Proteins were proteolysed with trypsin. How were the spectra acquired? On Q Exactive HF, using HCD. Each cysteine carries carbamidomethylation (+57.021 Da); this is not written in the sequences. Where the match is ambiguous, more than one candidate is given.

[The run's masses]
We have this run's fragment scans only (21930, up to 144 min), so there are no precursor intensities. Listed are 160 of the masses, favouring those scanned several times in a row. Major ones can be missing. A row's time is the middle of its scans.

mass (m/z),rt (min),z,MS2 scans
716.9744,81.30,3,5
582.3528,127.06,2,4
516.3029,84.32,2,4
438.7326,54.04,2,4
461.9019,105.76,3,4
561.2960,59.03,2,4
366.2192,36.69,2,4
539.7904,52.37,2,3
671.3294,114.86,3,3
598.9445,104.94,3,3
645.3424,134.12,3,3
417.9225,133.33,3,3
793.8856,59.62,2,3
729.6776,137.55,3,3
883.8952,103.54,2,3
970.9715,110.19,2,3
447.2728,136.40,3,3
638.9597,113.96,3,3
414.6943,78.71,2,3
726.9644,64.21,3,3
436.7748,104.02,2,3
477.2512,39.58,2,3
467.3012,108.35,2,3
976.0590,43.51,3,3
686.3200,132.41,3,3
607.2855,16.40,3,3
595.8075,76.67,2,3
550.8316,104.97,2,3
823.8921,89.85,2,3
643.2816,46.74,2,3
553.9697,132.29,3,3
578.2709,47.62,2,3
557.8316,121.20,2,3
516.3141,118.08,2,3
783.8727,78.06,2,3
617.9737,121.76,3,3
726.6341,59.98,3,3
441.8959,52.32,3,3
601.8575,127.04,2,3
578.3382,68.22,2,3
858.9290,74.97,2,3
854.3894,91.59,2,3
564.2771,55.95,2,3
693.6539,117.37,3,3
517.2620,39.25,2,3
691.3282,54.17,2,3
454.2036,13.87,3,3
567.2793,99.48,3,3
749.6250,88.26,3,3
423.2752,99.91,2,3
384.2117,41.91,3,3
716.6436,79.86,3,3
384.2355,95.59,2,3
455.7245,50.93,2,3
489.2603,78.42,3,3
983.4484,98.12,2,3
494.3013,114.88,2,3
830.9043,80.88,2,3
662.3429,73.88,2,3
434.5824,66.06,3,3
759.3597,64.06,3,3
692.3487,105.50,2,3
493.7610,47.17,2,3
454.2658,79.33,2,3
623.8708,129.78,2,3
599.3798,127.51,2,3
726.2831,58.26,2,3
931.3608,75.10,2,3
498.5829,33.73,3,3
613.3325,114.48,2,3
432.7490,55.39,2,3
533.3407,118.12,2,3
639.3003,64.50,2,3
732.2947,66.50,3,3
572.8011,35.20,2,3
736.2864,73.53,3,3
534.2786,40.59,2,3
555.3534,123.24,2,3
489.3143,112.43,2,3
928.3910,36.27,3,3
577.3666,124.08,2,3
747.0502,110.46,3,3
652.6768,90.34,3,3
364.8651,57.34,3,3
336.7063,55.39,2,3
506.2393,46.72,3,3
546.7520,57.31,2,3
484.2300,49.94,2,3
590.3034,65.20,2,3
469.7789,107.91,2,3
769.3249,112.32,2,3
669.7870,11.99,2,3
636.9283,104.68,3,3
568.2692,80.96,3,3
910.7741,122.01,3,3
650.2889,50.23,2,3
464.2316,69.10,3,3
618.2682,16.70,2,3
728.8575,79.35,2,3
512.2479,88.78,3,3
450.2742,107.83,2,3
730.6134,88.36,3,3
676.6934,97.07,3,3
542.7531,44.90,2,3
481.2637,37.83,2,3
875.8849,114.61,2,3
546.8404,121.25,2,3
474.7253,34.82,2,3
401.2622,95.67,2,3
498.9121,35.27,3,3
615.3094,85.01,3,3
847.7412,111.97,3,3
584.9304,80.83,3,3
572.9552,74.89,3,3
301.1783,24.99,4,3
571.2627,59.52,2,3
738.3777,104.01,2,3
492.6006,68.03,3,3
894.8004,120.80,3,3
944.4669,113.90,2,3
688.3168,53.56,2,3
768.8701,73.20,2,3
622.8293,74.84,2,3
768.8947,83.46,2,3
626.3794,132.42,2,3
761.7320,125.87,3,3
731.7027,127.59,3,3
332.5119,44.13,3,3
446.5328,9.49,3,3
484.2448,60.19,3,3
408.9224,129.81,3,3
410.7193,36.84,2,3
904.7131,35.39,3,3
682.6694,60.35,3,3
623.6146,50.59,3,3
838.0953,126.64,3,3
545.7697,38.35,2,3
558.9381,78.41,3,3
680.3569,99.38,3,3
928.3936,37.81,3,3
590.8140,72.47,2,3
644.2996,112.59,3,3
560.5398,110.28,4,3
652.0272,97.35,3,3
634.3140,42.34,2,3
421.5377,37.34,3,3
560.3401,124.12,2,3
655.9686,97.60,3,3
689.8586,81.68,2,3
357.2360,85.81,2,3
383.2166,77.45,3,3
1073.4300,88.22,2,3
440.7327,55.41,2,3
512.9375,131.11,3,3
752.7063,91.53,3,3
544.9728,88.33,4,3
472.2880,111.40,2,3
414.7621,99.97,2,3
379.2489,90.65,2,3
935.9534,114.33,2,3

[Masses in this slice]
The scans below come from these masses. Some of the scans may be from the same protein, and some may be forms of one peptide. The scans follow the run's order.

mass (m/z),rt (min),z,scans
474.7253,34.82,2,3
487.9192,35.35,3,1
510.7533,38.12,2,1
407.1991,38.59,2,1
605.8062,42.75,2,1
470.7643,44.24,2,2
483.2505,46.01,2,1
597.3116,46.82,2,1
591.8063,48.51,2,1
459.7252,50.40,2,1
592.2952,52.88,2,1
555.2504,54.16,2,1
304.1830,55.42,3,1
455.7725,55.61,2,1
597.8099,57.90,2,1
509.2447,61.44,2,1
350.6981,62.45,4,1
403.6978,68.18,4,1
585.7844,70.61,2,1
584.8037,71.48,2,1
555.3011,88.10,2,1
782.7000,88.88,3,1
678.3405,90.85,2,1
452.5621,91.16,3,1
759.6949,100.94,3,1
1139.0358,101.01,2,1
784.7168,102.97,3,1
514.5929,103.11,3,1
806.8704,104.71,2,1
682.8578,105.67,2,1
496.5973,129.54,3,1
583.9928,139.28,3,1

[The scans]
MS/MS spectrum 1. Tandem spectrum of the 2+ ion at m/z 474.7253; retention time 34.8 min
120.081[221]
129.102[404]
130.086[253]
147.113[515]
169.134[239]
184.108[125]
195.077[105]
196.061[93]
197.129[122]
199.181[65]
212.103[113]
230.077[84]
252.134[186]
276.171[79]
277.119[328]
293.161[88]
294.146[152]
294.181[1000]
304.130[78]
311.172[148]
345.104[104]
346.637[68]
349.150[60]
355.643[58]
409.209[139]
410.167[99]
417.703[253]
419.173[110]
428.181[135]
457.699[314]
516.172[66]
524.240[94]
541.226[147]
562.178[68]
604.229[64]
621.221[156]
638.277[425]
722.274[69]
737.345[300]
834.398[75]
Explained peaks: y1 at 147.11, y2 at 294.18, y3 at 409.21, y4 at 524.24, y5 at 638.28, y6 at 737.35, y7 at 834.40, y7++ at 417.70, b2 at 212.10, b3 at 311.17, y1-H2O at 129.10, y1-NH3 at 130.09, y2-H2O at 276.17, b2-NH3 at 195.08, b3-H2O at 293.16, b3-NH3 at 294.15, a2 at 184.11, int. PV-CO at 169.13, int. PV at 197.13, int. ND at 230.08, int. NDD at 345.10, int. PVNDD at 541.23, immonium F at 120.08
Sequences that fit:
  NPVNDDFK | firm, 99%

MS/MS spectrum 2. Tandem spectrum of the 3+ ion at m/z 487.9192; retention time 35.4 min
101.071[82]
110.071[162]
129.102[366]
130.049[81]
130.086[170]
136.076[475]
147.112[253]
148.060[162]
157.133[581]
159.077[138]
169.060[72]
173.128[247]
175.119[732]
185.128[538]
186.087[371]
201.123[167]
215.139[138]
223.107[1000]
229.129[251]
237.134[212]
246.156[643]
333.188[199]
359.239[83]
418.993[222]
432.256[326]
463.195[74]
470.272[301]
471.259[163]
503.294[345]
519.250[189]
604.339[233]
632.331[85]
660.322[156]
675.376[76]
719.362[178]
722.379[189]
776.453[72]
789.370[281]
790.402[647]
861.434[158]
Explained peaks: y1 at 175.12, y3 at 333.19, y4 at 432.26, y5 at 503.29, y6 at 604.34, y7 at 675.38, b2 at 237.13, immonium Q at 101.07, immonium H at 110.07, immonium Y at 136.08
Sequences that fit:
  VHTTYGQATAVTGR | firm, 99%

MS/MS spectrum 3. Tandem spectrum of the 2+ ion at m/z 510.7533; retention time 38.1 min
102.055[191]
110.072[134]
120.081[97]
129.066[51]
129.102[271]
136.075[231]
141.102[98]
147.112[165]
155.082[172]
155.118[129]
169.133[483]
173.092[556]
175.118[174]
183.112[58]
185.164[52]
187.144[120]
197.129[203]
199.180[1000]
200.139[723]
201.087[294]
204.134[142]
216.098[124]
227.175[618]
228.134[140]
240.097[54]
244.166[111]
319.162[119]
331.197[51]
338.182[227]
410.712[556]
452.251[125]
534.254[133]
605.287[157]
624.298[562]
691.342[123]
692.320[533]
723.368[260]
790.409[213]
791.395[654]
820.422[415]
Explained peaks: y1 at 147.11, y4 at 452.25, y6 at 624.30, y7 at 723.37, y8 at 820.42, y8++ at 410.71, b2 at 201.09, y1-H2O at 129.10, a2 at 173.09, immonium E at 102.06, immonium F at 120.08
Sequences that fit:
  AEPVGDGTFK | good, 95%

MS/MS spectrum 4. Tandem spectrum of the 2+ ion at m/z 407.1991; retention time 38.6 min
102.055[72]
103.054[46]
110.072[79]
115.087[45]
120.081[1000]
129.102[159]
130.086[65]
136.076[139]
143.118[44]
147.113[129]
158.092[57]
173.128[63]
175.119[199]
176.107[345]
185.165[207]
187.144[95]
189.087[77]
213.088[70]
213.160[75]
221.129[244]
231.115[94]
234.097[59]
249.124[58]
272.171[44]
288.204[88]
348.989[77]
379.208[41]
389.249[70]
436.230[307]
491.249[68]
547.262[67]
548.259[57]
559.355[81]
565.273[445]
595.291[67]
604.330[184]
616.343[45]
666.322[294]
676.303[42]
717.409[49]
Explained peaks: y1 at 175.12, y3 at 379.21, y4 at 436.23, y5 at 565.27, y6 at 666.32, b2 at 249.12, y1-NH3 at 158.09, y5-H2O at 547.26, b2-H2O at 231.12, a2 at 221.13, immonium E at 102.06, immonium F at 120.08
Sequences that fit:
  FTEGGFR | firm, 99%

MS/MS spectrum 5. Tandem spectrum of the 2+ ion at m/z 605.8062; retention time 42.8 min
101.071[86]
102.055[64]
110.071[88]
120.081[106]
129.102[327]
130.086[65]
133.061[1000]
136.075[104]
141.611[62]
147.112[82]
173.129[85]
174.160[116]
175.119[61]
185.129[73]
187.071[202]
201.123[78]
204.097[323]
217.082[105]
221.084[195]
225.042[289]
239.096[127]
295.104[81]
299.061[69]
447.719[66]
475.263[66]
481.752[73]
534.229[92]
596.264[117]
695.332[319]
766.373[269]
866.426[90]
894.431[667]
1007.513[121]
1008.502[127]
Explained peaks: y1 at 133.06, y2 at 204.10, b2 at 201.12, b5 at 596.26, b6 at 695.33, b7 at 766.37, b8 at 894.43, b8++ at 447.72, b9 at 1007.51, y2-NH3 at 187.07, a2 at 173.13, int. LA at 185.13, immonium Q at 101.07, immonium E at 102.06, immonium H at 110.07
Sequences that fit:
  VTEEHVAQLAN | firm, 99%

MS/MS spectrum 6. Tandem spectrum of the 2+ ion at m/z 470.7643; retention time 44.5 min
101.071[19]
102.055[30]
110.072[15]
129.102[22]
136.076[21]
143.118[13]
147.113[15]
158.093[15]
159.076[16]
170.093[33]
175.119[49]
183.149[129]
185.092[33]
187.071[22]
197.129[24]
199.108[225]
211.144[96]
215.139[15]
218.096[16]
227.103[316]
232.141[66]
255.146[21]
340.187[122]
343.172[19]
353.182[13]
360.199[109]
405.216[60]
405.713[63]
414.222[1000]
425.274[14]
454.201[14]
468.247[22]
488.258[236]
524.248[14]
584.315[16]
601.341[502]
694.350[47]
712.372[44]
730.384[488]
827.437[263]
Explained peaks: y1 at 175.12, y2 at 232.14, y3 at 360.20, y4 at 488.26, y5 at 601.34, y6 at 730.38, y7 at 827.44, y7++ at 414.22, b2 at 211.14, b3 at 340.19, y1-NH3 at 158.09, y3-NH3 at 343.17, y5-NH3 at 584.32, y6-H2O at 712.37, y7-H2O++ at 405.22, y7-NH3++ at 405.71, a2 at 183.15, int. PE-CO at 199.11, int. PE at 227.10, int. PELQ at 468.25, immonium Q at 101.07, immonium E at 102.06
Sequences that fit:
  IPELQQGR | firm, 99%

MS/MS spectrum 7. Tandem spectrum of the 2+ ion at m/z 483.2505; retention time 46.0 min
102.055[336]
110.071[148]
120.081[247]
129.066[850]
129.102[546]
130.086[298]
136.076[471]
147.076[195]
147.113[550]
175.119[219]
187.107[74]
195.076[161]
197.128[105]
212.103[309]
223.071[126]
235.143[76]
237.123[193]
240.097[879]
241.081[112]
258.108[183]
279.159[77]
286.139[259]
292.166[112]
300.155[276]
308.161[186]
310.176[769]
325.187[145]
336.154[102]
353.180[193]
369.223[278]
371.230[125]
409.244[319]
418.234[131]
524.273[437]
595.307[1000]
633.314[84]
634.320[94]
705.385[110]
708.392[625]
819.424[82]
Explained peaks: y1 at 147.11, y2 at 310.18, y3 at 409.24, y4 at 524.27, y5 at 595.31, y6 at 708.39, b2 at 258.11, y1-H2O at 129.10, y1-NH3 at 130.09, y2-H2O at 292.17, y7-NH3 at 819.42, b2-H2O at 240.10, b2-NH3 at 241.08, b3-H2O at 353.18, a1 at 102.06, int. ADV at 286.14, int. IAD at 300.16, immonium Y at 136.08
Sequences that fit:
  EQIADVYK | firm, 99%

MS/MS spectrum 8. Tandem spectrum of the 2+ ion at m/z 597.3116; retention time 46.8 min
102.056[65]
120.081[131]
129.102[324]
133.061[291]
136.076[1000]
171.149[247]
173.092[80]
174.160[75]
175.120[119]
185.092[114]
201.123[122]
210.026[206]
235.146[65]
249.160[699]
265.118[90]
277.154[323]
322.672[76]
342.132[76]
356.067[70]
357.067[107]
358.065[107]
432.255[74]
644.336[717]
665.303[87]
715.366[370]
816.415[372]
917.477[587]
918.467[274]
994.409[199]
Explained peaks: y1 at 175.12, y4 at 432.26, y6 at 644.34, y6++ at 322.67, y7 at 715.37, y8 at 816.42, y9 at 917.48, b2 at 277.15, a2 at 249.16, int. TA at 173.09, int. YT at 265.12, immonium Y at 136.08
Sequences that fit:
  LYTTAPDSVAR | firm, 99%

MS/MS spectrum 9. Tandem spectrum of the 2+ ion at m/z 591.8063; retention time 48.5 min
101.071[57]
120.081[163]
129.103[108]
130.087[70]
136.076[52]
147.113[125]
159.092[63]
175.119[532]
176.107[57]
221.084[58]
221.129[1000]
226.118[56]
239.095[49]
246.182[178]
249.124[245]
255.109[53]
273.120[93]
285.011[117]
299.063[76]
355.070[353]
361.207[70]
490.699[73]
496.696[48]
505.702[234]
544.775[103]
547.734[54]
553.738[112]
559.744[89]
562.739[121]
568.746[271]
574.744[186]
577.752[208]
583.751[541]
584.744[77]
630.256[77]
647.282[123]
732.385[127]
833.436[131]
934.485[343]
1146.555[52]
Explained peaks: y1 at 147.11, y2 at 246.18, y3 at 361.21, y7 at 732.39, y8 at 833.44, y9 at 934.49, b2 at 249.12, y1-H2O at 129.10, y1-NH3 at 130.09, a2 at 221.13, int. TNG-H2O at 255.11, int. TNG at 273.12, immonium F at 120.08
Sequences that fit:
  TFTTTNGVDVK | firm, 99%

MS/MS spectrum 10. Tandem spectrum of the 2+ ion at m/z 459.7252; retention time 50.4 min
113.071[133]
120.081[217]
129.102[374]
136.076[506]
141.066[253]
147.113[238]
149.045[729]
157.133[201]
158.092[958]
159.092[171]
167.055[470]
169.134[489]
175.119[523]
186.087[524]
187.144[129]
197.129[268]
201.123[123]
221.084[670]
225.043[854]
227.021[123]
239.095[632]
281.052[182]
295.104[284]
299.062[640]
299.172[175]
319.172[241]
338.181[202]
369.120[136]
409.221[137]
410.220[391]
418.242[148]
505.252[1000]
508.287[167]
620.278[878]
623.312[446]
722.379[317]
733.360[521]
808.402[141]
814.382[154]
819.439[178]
Explained peaks: y1 at 175.12, y3 at 319.17, y4 at 505.25, y5 at 620.28, y6 at 733.36, b2 at 186.09, b3 at 299.17, a2 at 158.09, immonium W at 159.09
Sequences that fit:
  NAIDWGSR | firm, 99%

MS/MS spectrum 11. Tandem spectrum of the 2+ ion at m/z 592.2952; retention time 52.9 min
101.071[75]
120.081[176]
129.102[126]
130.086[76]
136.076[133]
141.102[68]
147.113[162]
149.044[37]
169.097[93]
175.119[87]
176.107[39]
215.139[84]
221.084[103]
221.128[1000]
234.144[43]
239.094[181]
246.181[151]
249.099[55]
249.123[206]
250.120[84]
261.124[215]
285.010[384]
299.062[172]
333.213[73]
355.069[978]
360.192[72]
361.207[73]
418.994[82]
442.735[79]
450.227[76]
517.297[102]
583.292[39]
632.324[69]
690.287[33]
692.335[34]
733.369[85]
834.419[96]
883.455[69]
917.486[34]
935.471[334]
Against scan 9, the neutral mass is about 0.98 Da heavier. The peaks in common include scan 9's b2, y1, y2 and y3. Shifted by that mass: that scan's y7 to 733.37, y8 to 834.42, y9 to 935.47.
Explained peaks: y1 at 147.11, y2 at 246.18, y3 at 361.21, y5 at 517.30, y6 at 632.32, y7 at 733.37, y8 at 834.42, y9 at 935.47, b2 at 249.12, y1-H2O at 129.10, y1-NH3 at 130.09, a2 at 221.13, parent-H2O++ at 583.29, immonium F at 120.08
Sequences that fit:
  TFTTTN(+0.98)GVDVK | firm, 99%

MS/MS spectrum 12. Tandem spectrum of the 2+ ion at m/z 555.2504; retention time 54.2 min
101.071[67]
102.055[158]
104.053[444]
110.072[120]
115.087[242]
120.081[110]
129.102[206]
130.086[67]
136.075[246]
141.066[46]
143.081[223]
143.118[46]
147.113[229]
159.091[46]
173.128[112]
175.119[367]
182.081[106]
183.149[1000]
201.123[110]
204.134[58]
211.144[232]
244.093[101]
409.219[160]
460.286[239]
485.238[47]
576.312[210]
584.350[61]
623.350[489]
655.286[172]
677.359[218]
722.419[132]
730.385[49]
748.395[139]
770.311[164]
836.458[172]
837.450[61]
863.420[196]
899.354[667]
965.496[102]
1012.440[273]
Explained peaks: y1 at 175.12, y3 at 409.22, y5 at 655.29, y6 at 770.31, y7 at 899.35, y8 at 1012.44, b2 at 211.14, a2 at 183.15, immonium E at 102.06, immonium M at 104.05, immonium Y at 136.08
Sequences that fit:
  PIEDMDAYR | firm, 99%

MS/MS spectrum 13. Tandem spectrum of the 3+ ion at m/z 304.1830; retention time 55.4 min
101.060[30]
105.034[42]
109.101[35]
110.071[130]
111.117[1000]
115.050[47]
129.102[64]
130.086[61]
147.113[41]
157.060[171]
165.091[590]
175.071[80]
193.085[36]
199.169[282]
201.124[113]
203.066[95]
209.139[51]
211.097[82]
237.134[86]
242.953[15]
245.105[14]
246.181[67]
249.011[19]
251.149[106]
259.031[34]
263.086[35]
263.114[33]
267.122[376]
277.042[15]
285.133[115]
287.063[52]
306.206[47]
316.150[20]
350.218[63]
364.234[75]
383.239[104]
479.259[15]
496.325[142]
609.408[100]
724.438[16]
Explained peaks: y1 at 147.11, y2 at 246.18, y3 at 383.24, y4 at 496.33, y5 at 609.41, y6 at 724.44, y1-H2O at 129.10, y1-NH3 at 130.09, immonium H at 110.07
Sequences that fit:
  VSDILHVK | good, 90%

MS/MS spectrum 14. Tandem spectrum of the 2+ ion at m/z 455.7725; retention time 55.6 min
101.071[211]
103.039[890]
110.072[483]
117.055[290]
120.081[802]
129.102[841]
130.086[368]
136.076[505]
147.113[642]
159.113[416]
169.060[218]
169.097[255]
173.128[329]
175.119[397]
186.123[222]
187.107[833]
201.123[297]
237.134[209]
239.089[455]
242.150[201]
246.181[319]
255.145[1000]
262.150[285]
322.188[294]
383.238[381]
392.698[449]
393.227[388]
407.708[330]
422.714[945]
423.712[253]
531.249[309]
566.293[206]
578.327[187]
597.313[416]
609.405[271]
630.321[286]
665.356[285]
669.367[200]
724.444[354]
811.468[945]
The same neutral mass as scan 13, at another charge and at about the same time. The peaks in common include that scan's y1, y2, y3, y5 and y6.
Explained peaks: y1 at 147.11, y2 at 246.18, y3 at 383.24, y5 at 609.41, y6 at 724.44, y7 at 811.47, b2 at 187.11, b6 at 665.36, y1-H2O at 129.10, y1-NH3 at 130.09, b2-H2O at 169.10, a2 at 159.11, immonium H at 110.07
Sequences that fit:
  VSDILHVK | firm, 99%

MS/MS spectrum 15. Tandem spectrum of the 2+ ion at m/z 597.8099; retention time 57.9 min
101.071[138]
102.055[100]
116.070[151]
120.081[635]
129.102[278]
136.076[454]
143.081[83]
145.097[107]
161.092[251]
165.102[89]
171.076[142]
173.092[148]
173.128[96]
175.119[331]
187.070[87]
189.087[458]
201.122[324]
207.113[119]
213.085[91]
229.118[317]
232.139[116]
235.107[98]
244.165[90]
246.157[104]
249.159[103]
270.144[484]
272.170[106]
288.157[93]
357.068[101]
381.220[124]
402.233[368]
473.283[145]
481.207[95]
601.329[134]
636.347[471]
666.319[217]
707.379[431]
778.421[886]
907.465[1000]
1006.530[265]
Explained peaks: y1 at 175.12, y2 at 246.16, y4 at 473.28, y5 at 636.35, y6 at 707.38, y7 at 778.42, y8 at 907.47, y9 at 1006.53, b2 at 189.09, b3 at 288.16, b2-H2O at 171.08, b3-H2O at 270.14, a2 at 161.09, int. AA at 143.08, int. TV-CO at 173.13, int. TV at 201.12, int. AY-CO at 207.11, int. VE at 229.12, int. AY at 235.11, immonium E at 102.06, immonium Y at 136.08
Sequences that fit:
  STVEAAYNIAR | firm, 99%

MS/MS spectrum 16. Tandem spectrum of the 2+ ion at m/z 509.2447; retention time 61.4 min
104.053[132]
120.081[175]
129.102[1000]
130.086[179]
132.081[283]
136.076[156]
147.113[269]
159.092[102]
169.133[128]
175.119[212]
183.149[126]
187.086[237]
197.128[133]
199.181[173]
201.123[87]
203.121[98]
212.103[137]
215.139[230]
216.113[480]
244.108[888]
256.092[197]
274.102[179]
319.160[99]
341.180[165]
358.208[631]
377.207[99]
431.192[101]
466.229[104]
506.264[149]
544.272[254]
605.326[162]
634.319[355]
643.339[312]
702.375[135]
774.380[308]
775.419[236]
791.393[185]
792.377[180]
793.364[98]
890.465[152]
Explained peaks: y1 at 147.11, y3 at 358.21, y5 at 544.27, y6 at 643.34, y7 at 774.38, b2 at 244.11, y1-H2O at 129.10, y1-NH3 at 130.09, y3-NH3 at 341.18, a2 at 216.11, immonium M at 104.05, immonium W at 159.09
Sequences that fit:
  GWMVGEPNK | firm, 99%

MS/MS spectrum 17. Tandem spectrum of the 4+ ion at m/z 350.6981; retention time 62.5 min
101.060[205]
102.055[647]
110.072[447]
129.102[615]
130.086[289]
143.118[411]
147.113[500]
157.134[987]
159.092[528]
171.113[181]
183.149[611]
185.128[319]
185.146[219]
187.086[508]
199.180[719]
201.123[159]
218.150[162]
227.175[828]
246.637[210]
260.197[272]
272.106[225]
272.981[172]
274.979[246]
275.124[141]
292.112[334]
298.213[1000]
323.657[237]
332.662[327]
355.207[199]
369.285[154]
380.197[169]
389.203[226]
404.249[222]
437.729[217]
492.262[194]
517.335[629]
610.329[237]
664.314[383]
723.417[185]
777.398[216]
Explained peaks: y1 at 147.11, y2 at 218.15, y3 at 355.21, y4 at 492.26, y4++ at 246.64, y6 at 664.31, y6++ at 332.66, y7 at 777.40, y7++ at 389.20, y8++ at 437.73, b2 at 227.18, b3 at 298.21, y1-H2O at 129.10, y1-NH3 at 130.09, y2-NH3 at 201.12, y6-H2O++ at 323.66, y7-H2O++ at 380.20, a2 at 199.18, int. AV-CO at 143.12, int. IA-CO at 157.13, int. AV at 171.11, int. IA at 185.13, int. HH at 275.12, immonium E at 102.06, immonium H at 110.07
Sequences that fit:
  IIAVEPLGDHHAK | firm, 99%

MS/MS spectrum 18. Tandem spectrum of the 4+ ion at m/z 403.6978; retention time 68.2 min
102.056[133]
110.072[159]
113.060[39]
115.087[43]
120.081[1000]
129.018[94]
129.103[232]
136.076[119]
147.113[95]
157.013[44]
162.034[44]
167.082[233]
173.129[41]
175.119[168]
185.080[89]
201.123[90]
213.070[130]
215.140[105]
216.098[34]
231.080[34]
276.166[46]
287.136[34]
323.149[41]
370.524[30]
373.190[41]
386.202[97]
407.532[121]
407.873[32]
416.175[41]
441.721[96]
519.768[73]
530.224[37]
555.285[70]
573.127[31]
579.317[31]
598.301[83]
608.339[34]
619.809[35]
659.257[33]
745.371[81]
Explained peaks: y1 at 175.12, y2 at 276.17, y5 at 598.30, y6 at 745.37, y6++ at 373.19, y7++ at 441.72, y9++ at 519.77, y10++ at 555.29, y10+++ at 370.52, y11++ at 619.81, a1 at 102.06, immonium H at 110.07, immonium F at 120.08
Sequences that fit:
  EMLEAGVHFGHQTR | firm, 99%

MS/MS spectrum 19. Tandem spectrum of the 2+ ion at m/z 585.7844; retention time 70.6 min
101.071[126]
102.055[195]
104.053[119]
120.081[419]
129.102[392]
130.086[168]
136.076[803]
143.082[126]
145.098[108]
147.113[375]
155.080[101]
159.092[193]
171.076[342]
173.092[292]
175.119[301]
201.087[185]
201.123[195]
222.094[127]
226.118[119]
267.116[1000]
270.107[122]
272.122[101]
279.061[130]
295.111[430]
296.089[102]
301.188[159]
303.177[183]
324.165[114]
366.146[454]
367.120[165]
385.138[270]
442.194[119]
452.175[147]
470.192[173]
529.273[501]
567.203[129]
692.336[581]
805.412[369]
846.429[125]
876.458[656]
Explained peaks: y1 at 175.12, y2 at 303.18, y4 at 529.27, y5 at 692.34, y6 at 805.41, y7 at 876.46, b2 at 295.11, b3 at 366.15, a2 at 267.12, immonium Q at 101.07, immonium E at 102.06, immonium M at 104.05, immonium Y at 136.08
Sequences that fit:
  MYALYPEQR | firm, 99%

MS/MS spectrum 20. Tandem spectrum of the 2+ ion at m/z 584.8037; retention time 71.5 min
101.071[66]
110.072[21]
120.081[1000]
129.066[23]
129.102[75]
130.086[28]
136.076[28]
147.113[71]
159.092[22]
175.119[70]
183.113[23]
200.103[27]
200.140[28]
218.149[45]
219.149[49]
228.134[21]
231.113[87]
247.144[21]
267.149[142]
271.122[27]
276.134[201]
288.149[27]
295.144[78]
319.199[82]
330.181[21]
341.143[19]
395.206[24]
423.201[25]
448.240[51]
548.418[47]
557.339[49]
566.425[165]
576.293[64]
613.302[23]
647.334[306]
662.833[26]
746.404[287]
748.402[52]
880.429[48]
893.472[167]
Explained peaks: y1 at 147.11, y2 at 218.15, y3 at 319.20, y4 at 448.24, y5 at 576.29, y6 at 647.33, y7 at 746.40, y8 at 893.47, b2 at 129.07, b3 at 276.13, b4 at 423.20, y1-H2O at 129.10, y1-NH3 at 130.09, y2-H2O at 200.14, a2 at 101.07, a4 at 395.21, int. AQ at 200.10, int. FV-CO at 219.15, int. FV at 247.14, int. FF-CO at 267.15, int. FF at 295.14, immonium F at 120.08
Sequences that fit:
  GAFFVAQETAK | firm, 99%

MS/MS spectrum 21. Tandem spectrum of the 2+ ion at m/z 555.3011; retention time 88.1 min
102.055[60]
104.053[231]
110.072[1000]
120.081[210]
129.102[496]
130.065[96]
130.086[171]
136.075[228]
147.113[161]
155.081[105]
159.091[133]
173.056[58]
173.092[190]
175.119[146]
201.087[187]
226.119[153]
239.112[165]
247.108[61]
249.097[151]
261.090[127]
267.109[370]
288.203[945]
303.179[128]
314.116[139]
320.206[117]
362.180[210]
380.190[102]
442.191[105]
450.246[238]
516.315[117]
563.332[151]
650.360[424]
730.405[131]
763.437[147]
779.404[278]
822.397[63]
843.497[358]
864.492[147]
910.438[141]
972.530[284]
Explained peaks: y1 at 175.12, y2 at 288.20, y4 at 516.32, y6 at 730.41, y7 at 843.50, y8 at 972.53, b2 at 267.11, b3 at 380.19, b7 at 822.40, b2-H2O at 249.10, b3-H2O at 362.18, a2 at 239.11, immonium E at 102.06, immonium H at 110.07
Sequences that fit:
  HEIVDLDLR | firm, 99%

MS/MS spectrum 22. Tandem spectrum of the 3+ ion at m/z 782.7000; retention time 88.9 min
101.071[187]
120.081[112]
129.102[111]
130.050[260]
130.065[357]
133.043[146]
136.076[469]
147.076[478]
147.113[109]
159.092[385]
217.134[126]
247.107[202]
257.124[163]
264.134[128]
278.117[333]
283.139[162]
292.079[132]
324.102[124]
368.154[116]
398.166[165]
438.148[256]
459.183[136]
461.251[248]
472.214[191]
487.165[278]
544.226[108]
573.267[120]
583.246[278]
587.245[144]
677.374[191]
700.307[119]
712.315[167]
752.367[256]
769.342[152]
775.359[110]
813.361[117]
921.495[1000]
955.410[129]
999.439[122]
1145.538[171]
Explained peaks: y5 at 677.37, y7 at 921.50, y7++ at 461.25, y13++ at 752.37, b4 at 459.18, b5 at 587.25, int. QPG at 283.14, int. PGQD at 398.17, int. PGQDGQ at 583.25, immonium Q at 101.07, immonium F at 120.08
Sequences that fit:
  SDQQQQQPGQDGQPFFNIQR | good, 90%

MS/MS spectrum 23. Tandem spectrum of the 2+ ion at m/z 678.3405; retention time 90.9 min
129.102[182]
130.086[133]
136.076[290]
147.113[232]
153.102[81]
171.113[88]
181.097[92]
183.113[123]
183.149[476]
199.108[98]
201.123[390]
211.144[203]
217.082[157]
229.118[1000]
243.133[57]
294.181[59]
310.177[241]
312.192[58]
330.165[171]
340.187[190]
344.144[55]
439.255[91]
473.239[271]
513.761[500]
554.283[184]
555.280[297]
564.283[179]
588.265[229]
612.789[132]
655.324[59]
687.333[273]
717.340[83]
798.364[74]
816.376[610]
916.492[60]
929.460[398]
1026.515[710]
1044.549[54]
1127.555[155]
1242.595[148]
Explained peaks: y1 at 147.11, y2 at 310.18, y3 at 473.24, y4 at 588.27, y5 at 687.33, y6 at 816.38, y7 at 929.46, y8 at 1026.52, y8++ at 513.76, y9 at 1127.56, y9++ at 564.28, y10 at 1242.60, b2 at 229.12, b3 at 330.17, y1-H2O at 129.10, y1-NH3 at 130.09, y6-H2O at 798.36, y9-H2O++ at 555.28, y10-H2O++ at 612.79, a2 at 201.12, int. TP-CO at 171.11, int. TP-H2O at 181.10, int. PI-CO at 183.15, int. TP at 199.11, int. PI at 211.14, int. DT at 217.08, int. IE at 243.13, int. TPI-H2O at 294.18, int. TPI at 312.19, int. PIE at 340.19, int. EVD at 344.14, int. PIEV at 439.26, int. PIEVD at 554.28, int. PIEVDY at 717.34, immonium Y at 136.08
Sequences that fit:
  IDTPIEVDYYK | firm, 99%

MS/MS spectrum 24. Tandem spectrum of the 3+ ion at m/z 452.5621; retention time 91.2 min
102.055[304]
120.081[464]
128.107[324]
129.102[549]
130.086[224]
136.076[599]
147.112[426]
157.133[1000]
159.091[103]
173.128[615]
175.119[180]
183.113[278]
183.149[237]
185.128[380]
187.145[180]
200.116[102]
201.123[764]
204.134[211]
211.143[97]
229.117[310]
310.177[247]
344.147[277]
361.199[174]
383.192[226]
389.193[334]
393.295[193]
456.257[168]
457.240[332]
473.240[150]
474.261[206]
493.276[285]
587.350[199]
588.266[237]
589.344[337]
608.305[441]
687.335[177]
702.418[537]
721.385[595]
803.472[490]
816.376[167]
The same neutral mass as scan 23, in a different charge state and at about the same time. Recurring here: that scan's b2, y1, y2, y3, y4, y5 and y6.
Explained peaks: y1 at 147.11, y2 at 310.18, y3 at 473.24, y4 at 588.27, y5 at 687.34, y6 at 816.38, b2 at 229.12, y1-H2O at 129.10, y1-NH3 at 130.09, a2 at 201.12, int. EVD at 344.15, immonium E at 102.06, immonium Y at 136.08
Sequences that fit:
  IDTPIEVDYYK | firm, 99%

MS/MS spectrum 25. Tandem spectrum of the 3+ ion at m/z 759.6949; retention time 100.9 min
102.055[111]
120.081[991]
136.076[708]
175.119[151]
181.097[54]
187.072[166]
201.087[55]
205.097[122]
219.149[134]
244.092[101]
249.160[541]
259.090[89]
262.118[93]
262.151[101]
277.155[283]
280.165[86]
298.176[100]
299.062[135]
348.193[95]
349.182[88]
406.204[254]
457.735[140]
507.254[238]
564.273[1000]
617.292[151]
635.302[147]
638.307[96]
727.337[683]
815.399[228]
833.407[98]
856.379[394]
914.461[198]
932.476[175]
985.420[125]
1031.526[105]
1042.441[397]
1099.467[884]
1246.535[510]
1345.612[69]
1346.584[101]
Explained peaks: y1 at 175.12, y2 at 262.15, y3 at 349.18, y4 at 406.20, y5 at 507.25, y6 at 564.27, y7 at 727.34, y8 at 856.38, y9 at 985.42, y10 at 1042.44, y11 at 1099.47, y12 at 1246.54, y13 at 1345.61, b2 at 277.16, b3 at 348.19, b6 at 635.30, b8 at 833.41, b9 at 932.48, b6-H2O at 617.29, b8-H2O at 815.40, b9-H2O at 914.46, a2 at 249.16, int. AD at 187.07, int. FG at 205.10, int. GGE at 244.09, int. EE at 259.09, int. FGG at 262.12, int. PTV-H2O at 280.17, int. PTV at 298.18, immonium E at 102.06, immonium F at 120.08, immonium Y at 136.08
Sequences that fit:
  YIAADTPTVVFGGEEYGTGSSR | firm, 99%

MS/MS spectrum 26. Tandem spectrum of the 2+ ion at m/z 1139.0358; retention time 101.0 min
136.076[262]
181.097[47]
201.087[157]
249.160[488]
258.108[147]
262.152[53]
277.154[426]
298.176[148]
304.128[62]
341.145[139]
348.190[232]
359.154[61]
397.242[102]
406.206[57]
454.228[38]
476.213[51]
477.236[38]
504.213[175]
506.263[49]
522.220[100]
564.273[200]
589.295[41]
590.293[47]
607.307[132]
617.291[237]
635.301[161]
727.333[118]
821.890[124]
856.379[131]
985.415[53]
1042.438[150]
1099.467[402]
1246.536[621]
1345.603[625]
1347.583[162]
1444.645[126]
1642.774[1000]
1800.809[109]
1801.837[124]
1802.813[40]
The same neutral mass as scan 25, in a different charge state and at about the same time. Shared peaks include that scan's y6, y7, y8, y9, y10, y11, y12 and y13.
Explained peaks: y2 at 262.15, y4 at 406.21, y6 at 564.27, y7 at 727.33, y8 at 856.38, y9 at 985.42, y10 at 1042.44, y11 at 1099.47, y12 at 1246.54, y13 at 1345.60, y16 at 1642.77, y16++ at 821.89, b2 at 277.15, b3 at 348.19, b6 at 635.30, b6-H2O at 617.29, a2 at 249.16, a6 at 607.31, int. AAD at 258.11, int. PTV at 298.18, int. AADT at 359.15, int. PTVV at 397.24, immonium Y at 136.08
Sequences that fit:
  YIAADTPTVVFGGEEYGTGSSR | firm, 99%

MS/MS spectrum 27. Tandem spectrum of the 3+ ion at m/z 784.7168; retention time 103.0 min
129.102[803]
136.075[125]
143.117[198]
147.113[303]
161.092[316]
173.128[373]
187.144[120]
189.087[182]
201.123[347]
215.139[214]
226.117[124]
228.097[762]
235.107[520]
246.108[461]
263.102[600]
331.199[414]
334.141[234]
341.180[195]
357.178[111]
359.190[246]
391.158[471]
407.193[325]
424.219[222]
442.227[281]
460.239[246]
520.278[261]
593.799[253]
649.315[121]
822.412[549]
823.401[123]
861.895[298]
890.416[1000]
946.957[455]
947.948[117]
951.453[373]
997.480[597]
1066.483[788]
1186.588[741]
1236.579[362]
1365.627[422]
Explained peaks: y1 at 147.11, y3 at 407.19, y4 at 520.28, y5 at 649.32, y12 at 1365.63, y16++ at 861.90, y17++ at 890.42, y18++ at 946.96, y19++ at 997.48, b2 at 189.09, b3 at 246.11, b4 at 359.19, b5 at 460.24, y1-H2O at 129.10, b3-H2O at 228.10, b4-H2O at 341.18, b5-H2O at 442.23, a2 at 161.09, a4 at 331.20, int. LT-CO at 187.14, int. LT at 215.14, int. PQ at 226.12, int. YA at 235.11, immonium Y at 136.08
Sequences that fit:
  TSGLTLGGGDKPQAADYAELMEK | firm, 99%

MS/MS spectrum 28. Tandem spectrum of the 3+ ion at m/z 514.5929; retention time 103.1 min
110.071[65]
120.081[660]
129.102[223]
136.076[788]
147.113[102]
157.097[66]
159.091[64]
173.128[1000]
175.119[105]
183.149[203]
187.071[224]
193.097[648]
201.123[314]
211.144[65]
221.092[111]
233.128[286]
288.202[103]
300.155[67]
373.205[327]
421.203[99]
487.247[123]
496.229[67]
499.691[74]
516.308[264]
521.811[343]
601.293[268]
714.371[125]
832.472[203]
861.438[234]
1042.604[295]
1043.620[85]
Explained peaks: y1 at 147.11, y3 at 373.21, y4 at 487.25, y5 at 601.29, y6 at 714.37, y7 at 861.44, b2 at 221.09, b4 at 421.20, y1-H2O at 129.10, a2 at 193.10, int. LS-CO at 173.13, int. LS at 201.12, immonium F at 120.08, immonium Y at 136.08
Sequences that fit:
  GYLSPYFINNPEK | firm, 99%

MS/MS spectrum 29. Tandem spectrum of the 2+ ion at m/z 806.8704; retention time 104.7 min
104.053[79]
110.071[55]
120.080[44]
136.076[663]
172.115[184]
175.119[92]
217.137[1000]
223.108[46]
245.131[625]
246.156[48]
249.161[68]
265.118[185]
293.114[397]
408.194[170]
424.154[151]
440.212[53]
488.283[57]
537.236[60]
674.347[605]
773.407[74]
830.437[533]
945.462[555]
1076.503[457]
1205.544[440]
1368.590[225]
Explained peaks: y1 at 175.12, y2 at 246.16, y4 at 488.28, y6 at 674.35, y7 at 773.41, y8 at 830.44, y9 at 945.46, y10 at 1076.50, y11 at 1205.54, b2 at 245.13, b3 at 408.19, b4 at 537.24, a2 at 217.14, int. YE-CO at 265.12, int. YE at 293.11, int. YEM at 424.15, immonium M at 104.05, immonium Y at 136.08
Sequences that fit:
  MLYEMDGVGEELAR | firm, 99%

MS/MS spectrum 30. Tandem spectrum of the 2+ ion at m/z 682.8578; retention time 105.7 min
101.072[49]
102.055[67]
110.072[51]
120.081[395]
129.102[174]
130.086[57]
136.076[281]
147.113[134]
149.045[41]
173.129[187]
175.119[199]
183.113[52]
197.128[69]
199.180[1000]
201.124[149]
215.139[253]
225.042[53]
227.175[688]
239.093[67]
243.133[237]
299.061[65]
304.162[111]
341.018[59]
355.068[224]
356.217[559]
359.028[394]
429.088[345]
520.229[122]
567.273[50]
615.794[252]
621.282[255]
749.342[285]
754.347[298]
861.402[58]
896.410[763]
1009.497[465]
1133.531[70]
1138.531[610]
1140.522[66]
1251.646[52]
Explained peaks: y1 at 175.12, y2 at 304.16, y5 at 621.28, y6 at 749.34, y7 at 896.41, y8 at 1009.50, y9 at 1138.53, b2 at 227.18, b3 at 356.22, a2 at 199.18, int. LE-CO at 215.14, int. LE at 243.13, immonium Q at 101.07, immonium E at 102.06, immonium F at 120.08
Sequences that fit:
  ILEIFQTSEER | firm, 99%

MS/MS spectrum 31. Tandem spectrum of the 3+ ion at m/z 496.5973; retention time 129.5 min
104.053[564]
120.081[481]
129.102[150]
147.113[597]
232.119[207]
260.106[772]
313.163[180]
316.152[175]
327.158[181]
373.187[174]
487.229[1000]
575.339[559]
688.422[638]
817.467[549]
Explained peaks: y1 at 147.11, y5 at 575.34, y6 at 688.42, y7 at 817.47, b2 at 260.11, b3 at 373.19, b4 at 487.23, y1-H2O at 129.10, immonium M at 104.05
Sequences that fit:
  MQLNPSEISDLIK | firm, 99%

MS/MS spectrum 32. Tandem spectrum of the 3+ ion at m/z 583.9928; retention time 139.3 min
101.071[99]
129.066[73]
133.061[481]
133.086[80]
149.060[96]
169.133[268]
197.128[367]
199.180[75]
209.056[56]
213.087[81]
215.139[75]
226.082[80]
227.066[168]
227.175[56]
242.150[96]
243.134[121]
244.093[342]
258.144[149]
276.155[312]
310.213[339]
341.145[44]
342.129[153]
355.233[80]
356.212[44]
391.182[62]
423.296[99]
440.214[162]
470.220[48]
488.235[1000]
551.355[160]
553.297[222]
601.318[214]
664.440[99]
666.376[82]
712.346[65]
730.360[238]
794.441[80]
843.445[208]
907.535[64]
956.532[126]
Explained peaks: y2 at 276.16, y3 at 391.18, y4 at 488.24, y5 at 601.32, y6 at 730.36, y7 at 843.45, y8 at 956.53, b2 at 244.09, b3 at 341.15, b4 at 440.21, b5 at 553.30, b6 at 666.38, b7 at 794.44, y2-H2O at 258.14, y4-H2O at 470.22, y6-H2O at 712.35, b2-H2O at 226.08, b2-NH3 at 227.07, int. PV-CO at 169.13, int. PV at 197.13, int. IL-CO at 199.18, int. PD at 213.09, int. LE-CO at 215.14, int. IL at 227.18, int. LQ at 242.15, int. LE at 243.13, int. PVI at 310.21, int. PDE at 342.13, int. ILQ at 355.23, int. PVIL at 423.30, int. PVILQ at 551.36, int. PVILQL at 664.44, immonium Q at 101.07
Sequences that fit:
  DQPVILQLLEIPDEK | firm, 99%

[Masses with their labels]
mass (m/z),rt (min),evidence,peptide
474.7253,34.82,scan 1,NPVNDDFK
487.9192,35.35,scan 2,VHTTYGQATAVTGR
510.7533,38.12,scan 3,AEPVGDGTFK
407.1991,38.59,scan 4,FTEGGFR
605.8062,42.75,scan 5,VTEEHVAQLAN
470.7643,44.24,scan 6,IPELQQGR
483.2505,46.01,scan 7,EQIADVYK
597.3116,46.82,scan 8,LYTTAPDSVAR
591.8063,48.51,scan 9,TFTTTNGVDVK
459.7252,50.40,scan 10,NAIDWGSR
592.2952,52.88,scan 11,TFTTTN(+0.98)GVDVK
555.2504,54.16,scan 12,PIEDMDAYR
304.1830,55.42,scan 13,VSDILHVK
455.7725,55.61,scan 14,VSDILHVK
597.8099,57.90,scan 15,STVEAAYNIAR
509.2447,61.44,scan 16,GWMVGEPNK
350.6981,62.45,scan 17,IIAVEPLGDHHAK
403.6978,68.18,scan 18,EMLEAGVHFGHQTR
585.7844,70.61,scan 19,MYALYPEQR
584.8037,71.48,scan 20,GAFFVAQETAK
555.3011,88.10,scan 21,HEIVDLDLR
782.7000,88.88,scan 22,SDQQQQQPGQDGQPFFNIQR
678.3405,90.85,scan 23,IDTPIEVDYYK
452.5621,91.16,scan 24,IDTPIEVDYYK
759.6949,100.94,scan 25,YIAADTPTVVFGGEEYGTGSSR
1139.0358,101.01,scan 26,YIAADTPTVVFGGEEYGTGSSR
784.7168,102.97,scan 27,TSGLTLGGGDKPQAADYAELMEK
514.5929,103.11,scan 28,GYLSPYFINNPEK
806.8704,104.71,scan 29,MLYEMDGVGEELAR
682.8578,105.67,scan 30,ILEIFQTSEER
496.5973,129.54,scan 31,MQLNPSEISDLIK
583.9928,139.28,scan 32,DQPVILQLLEIPDEK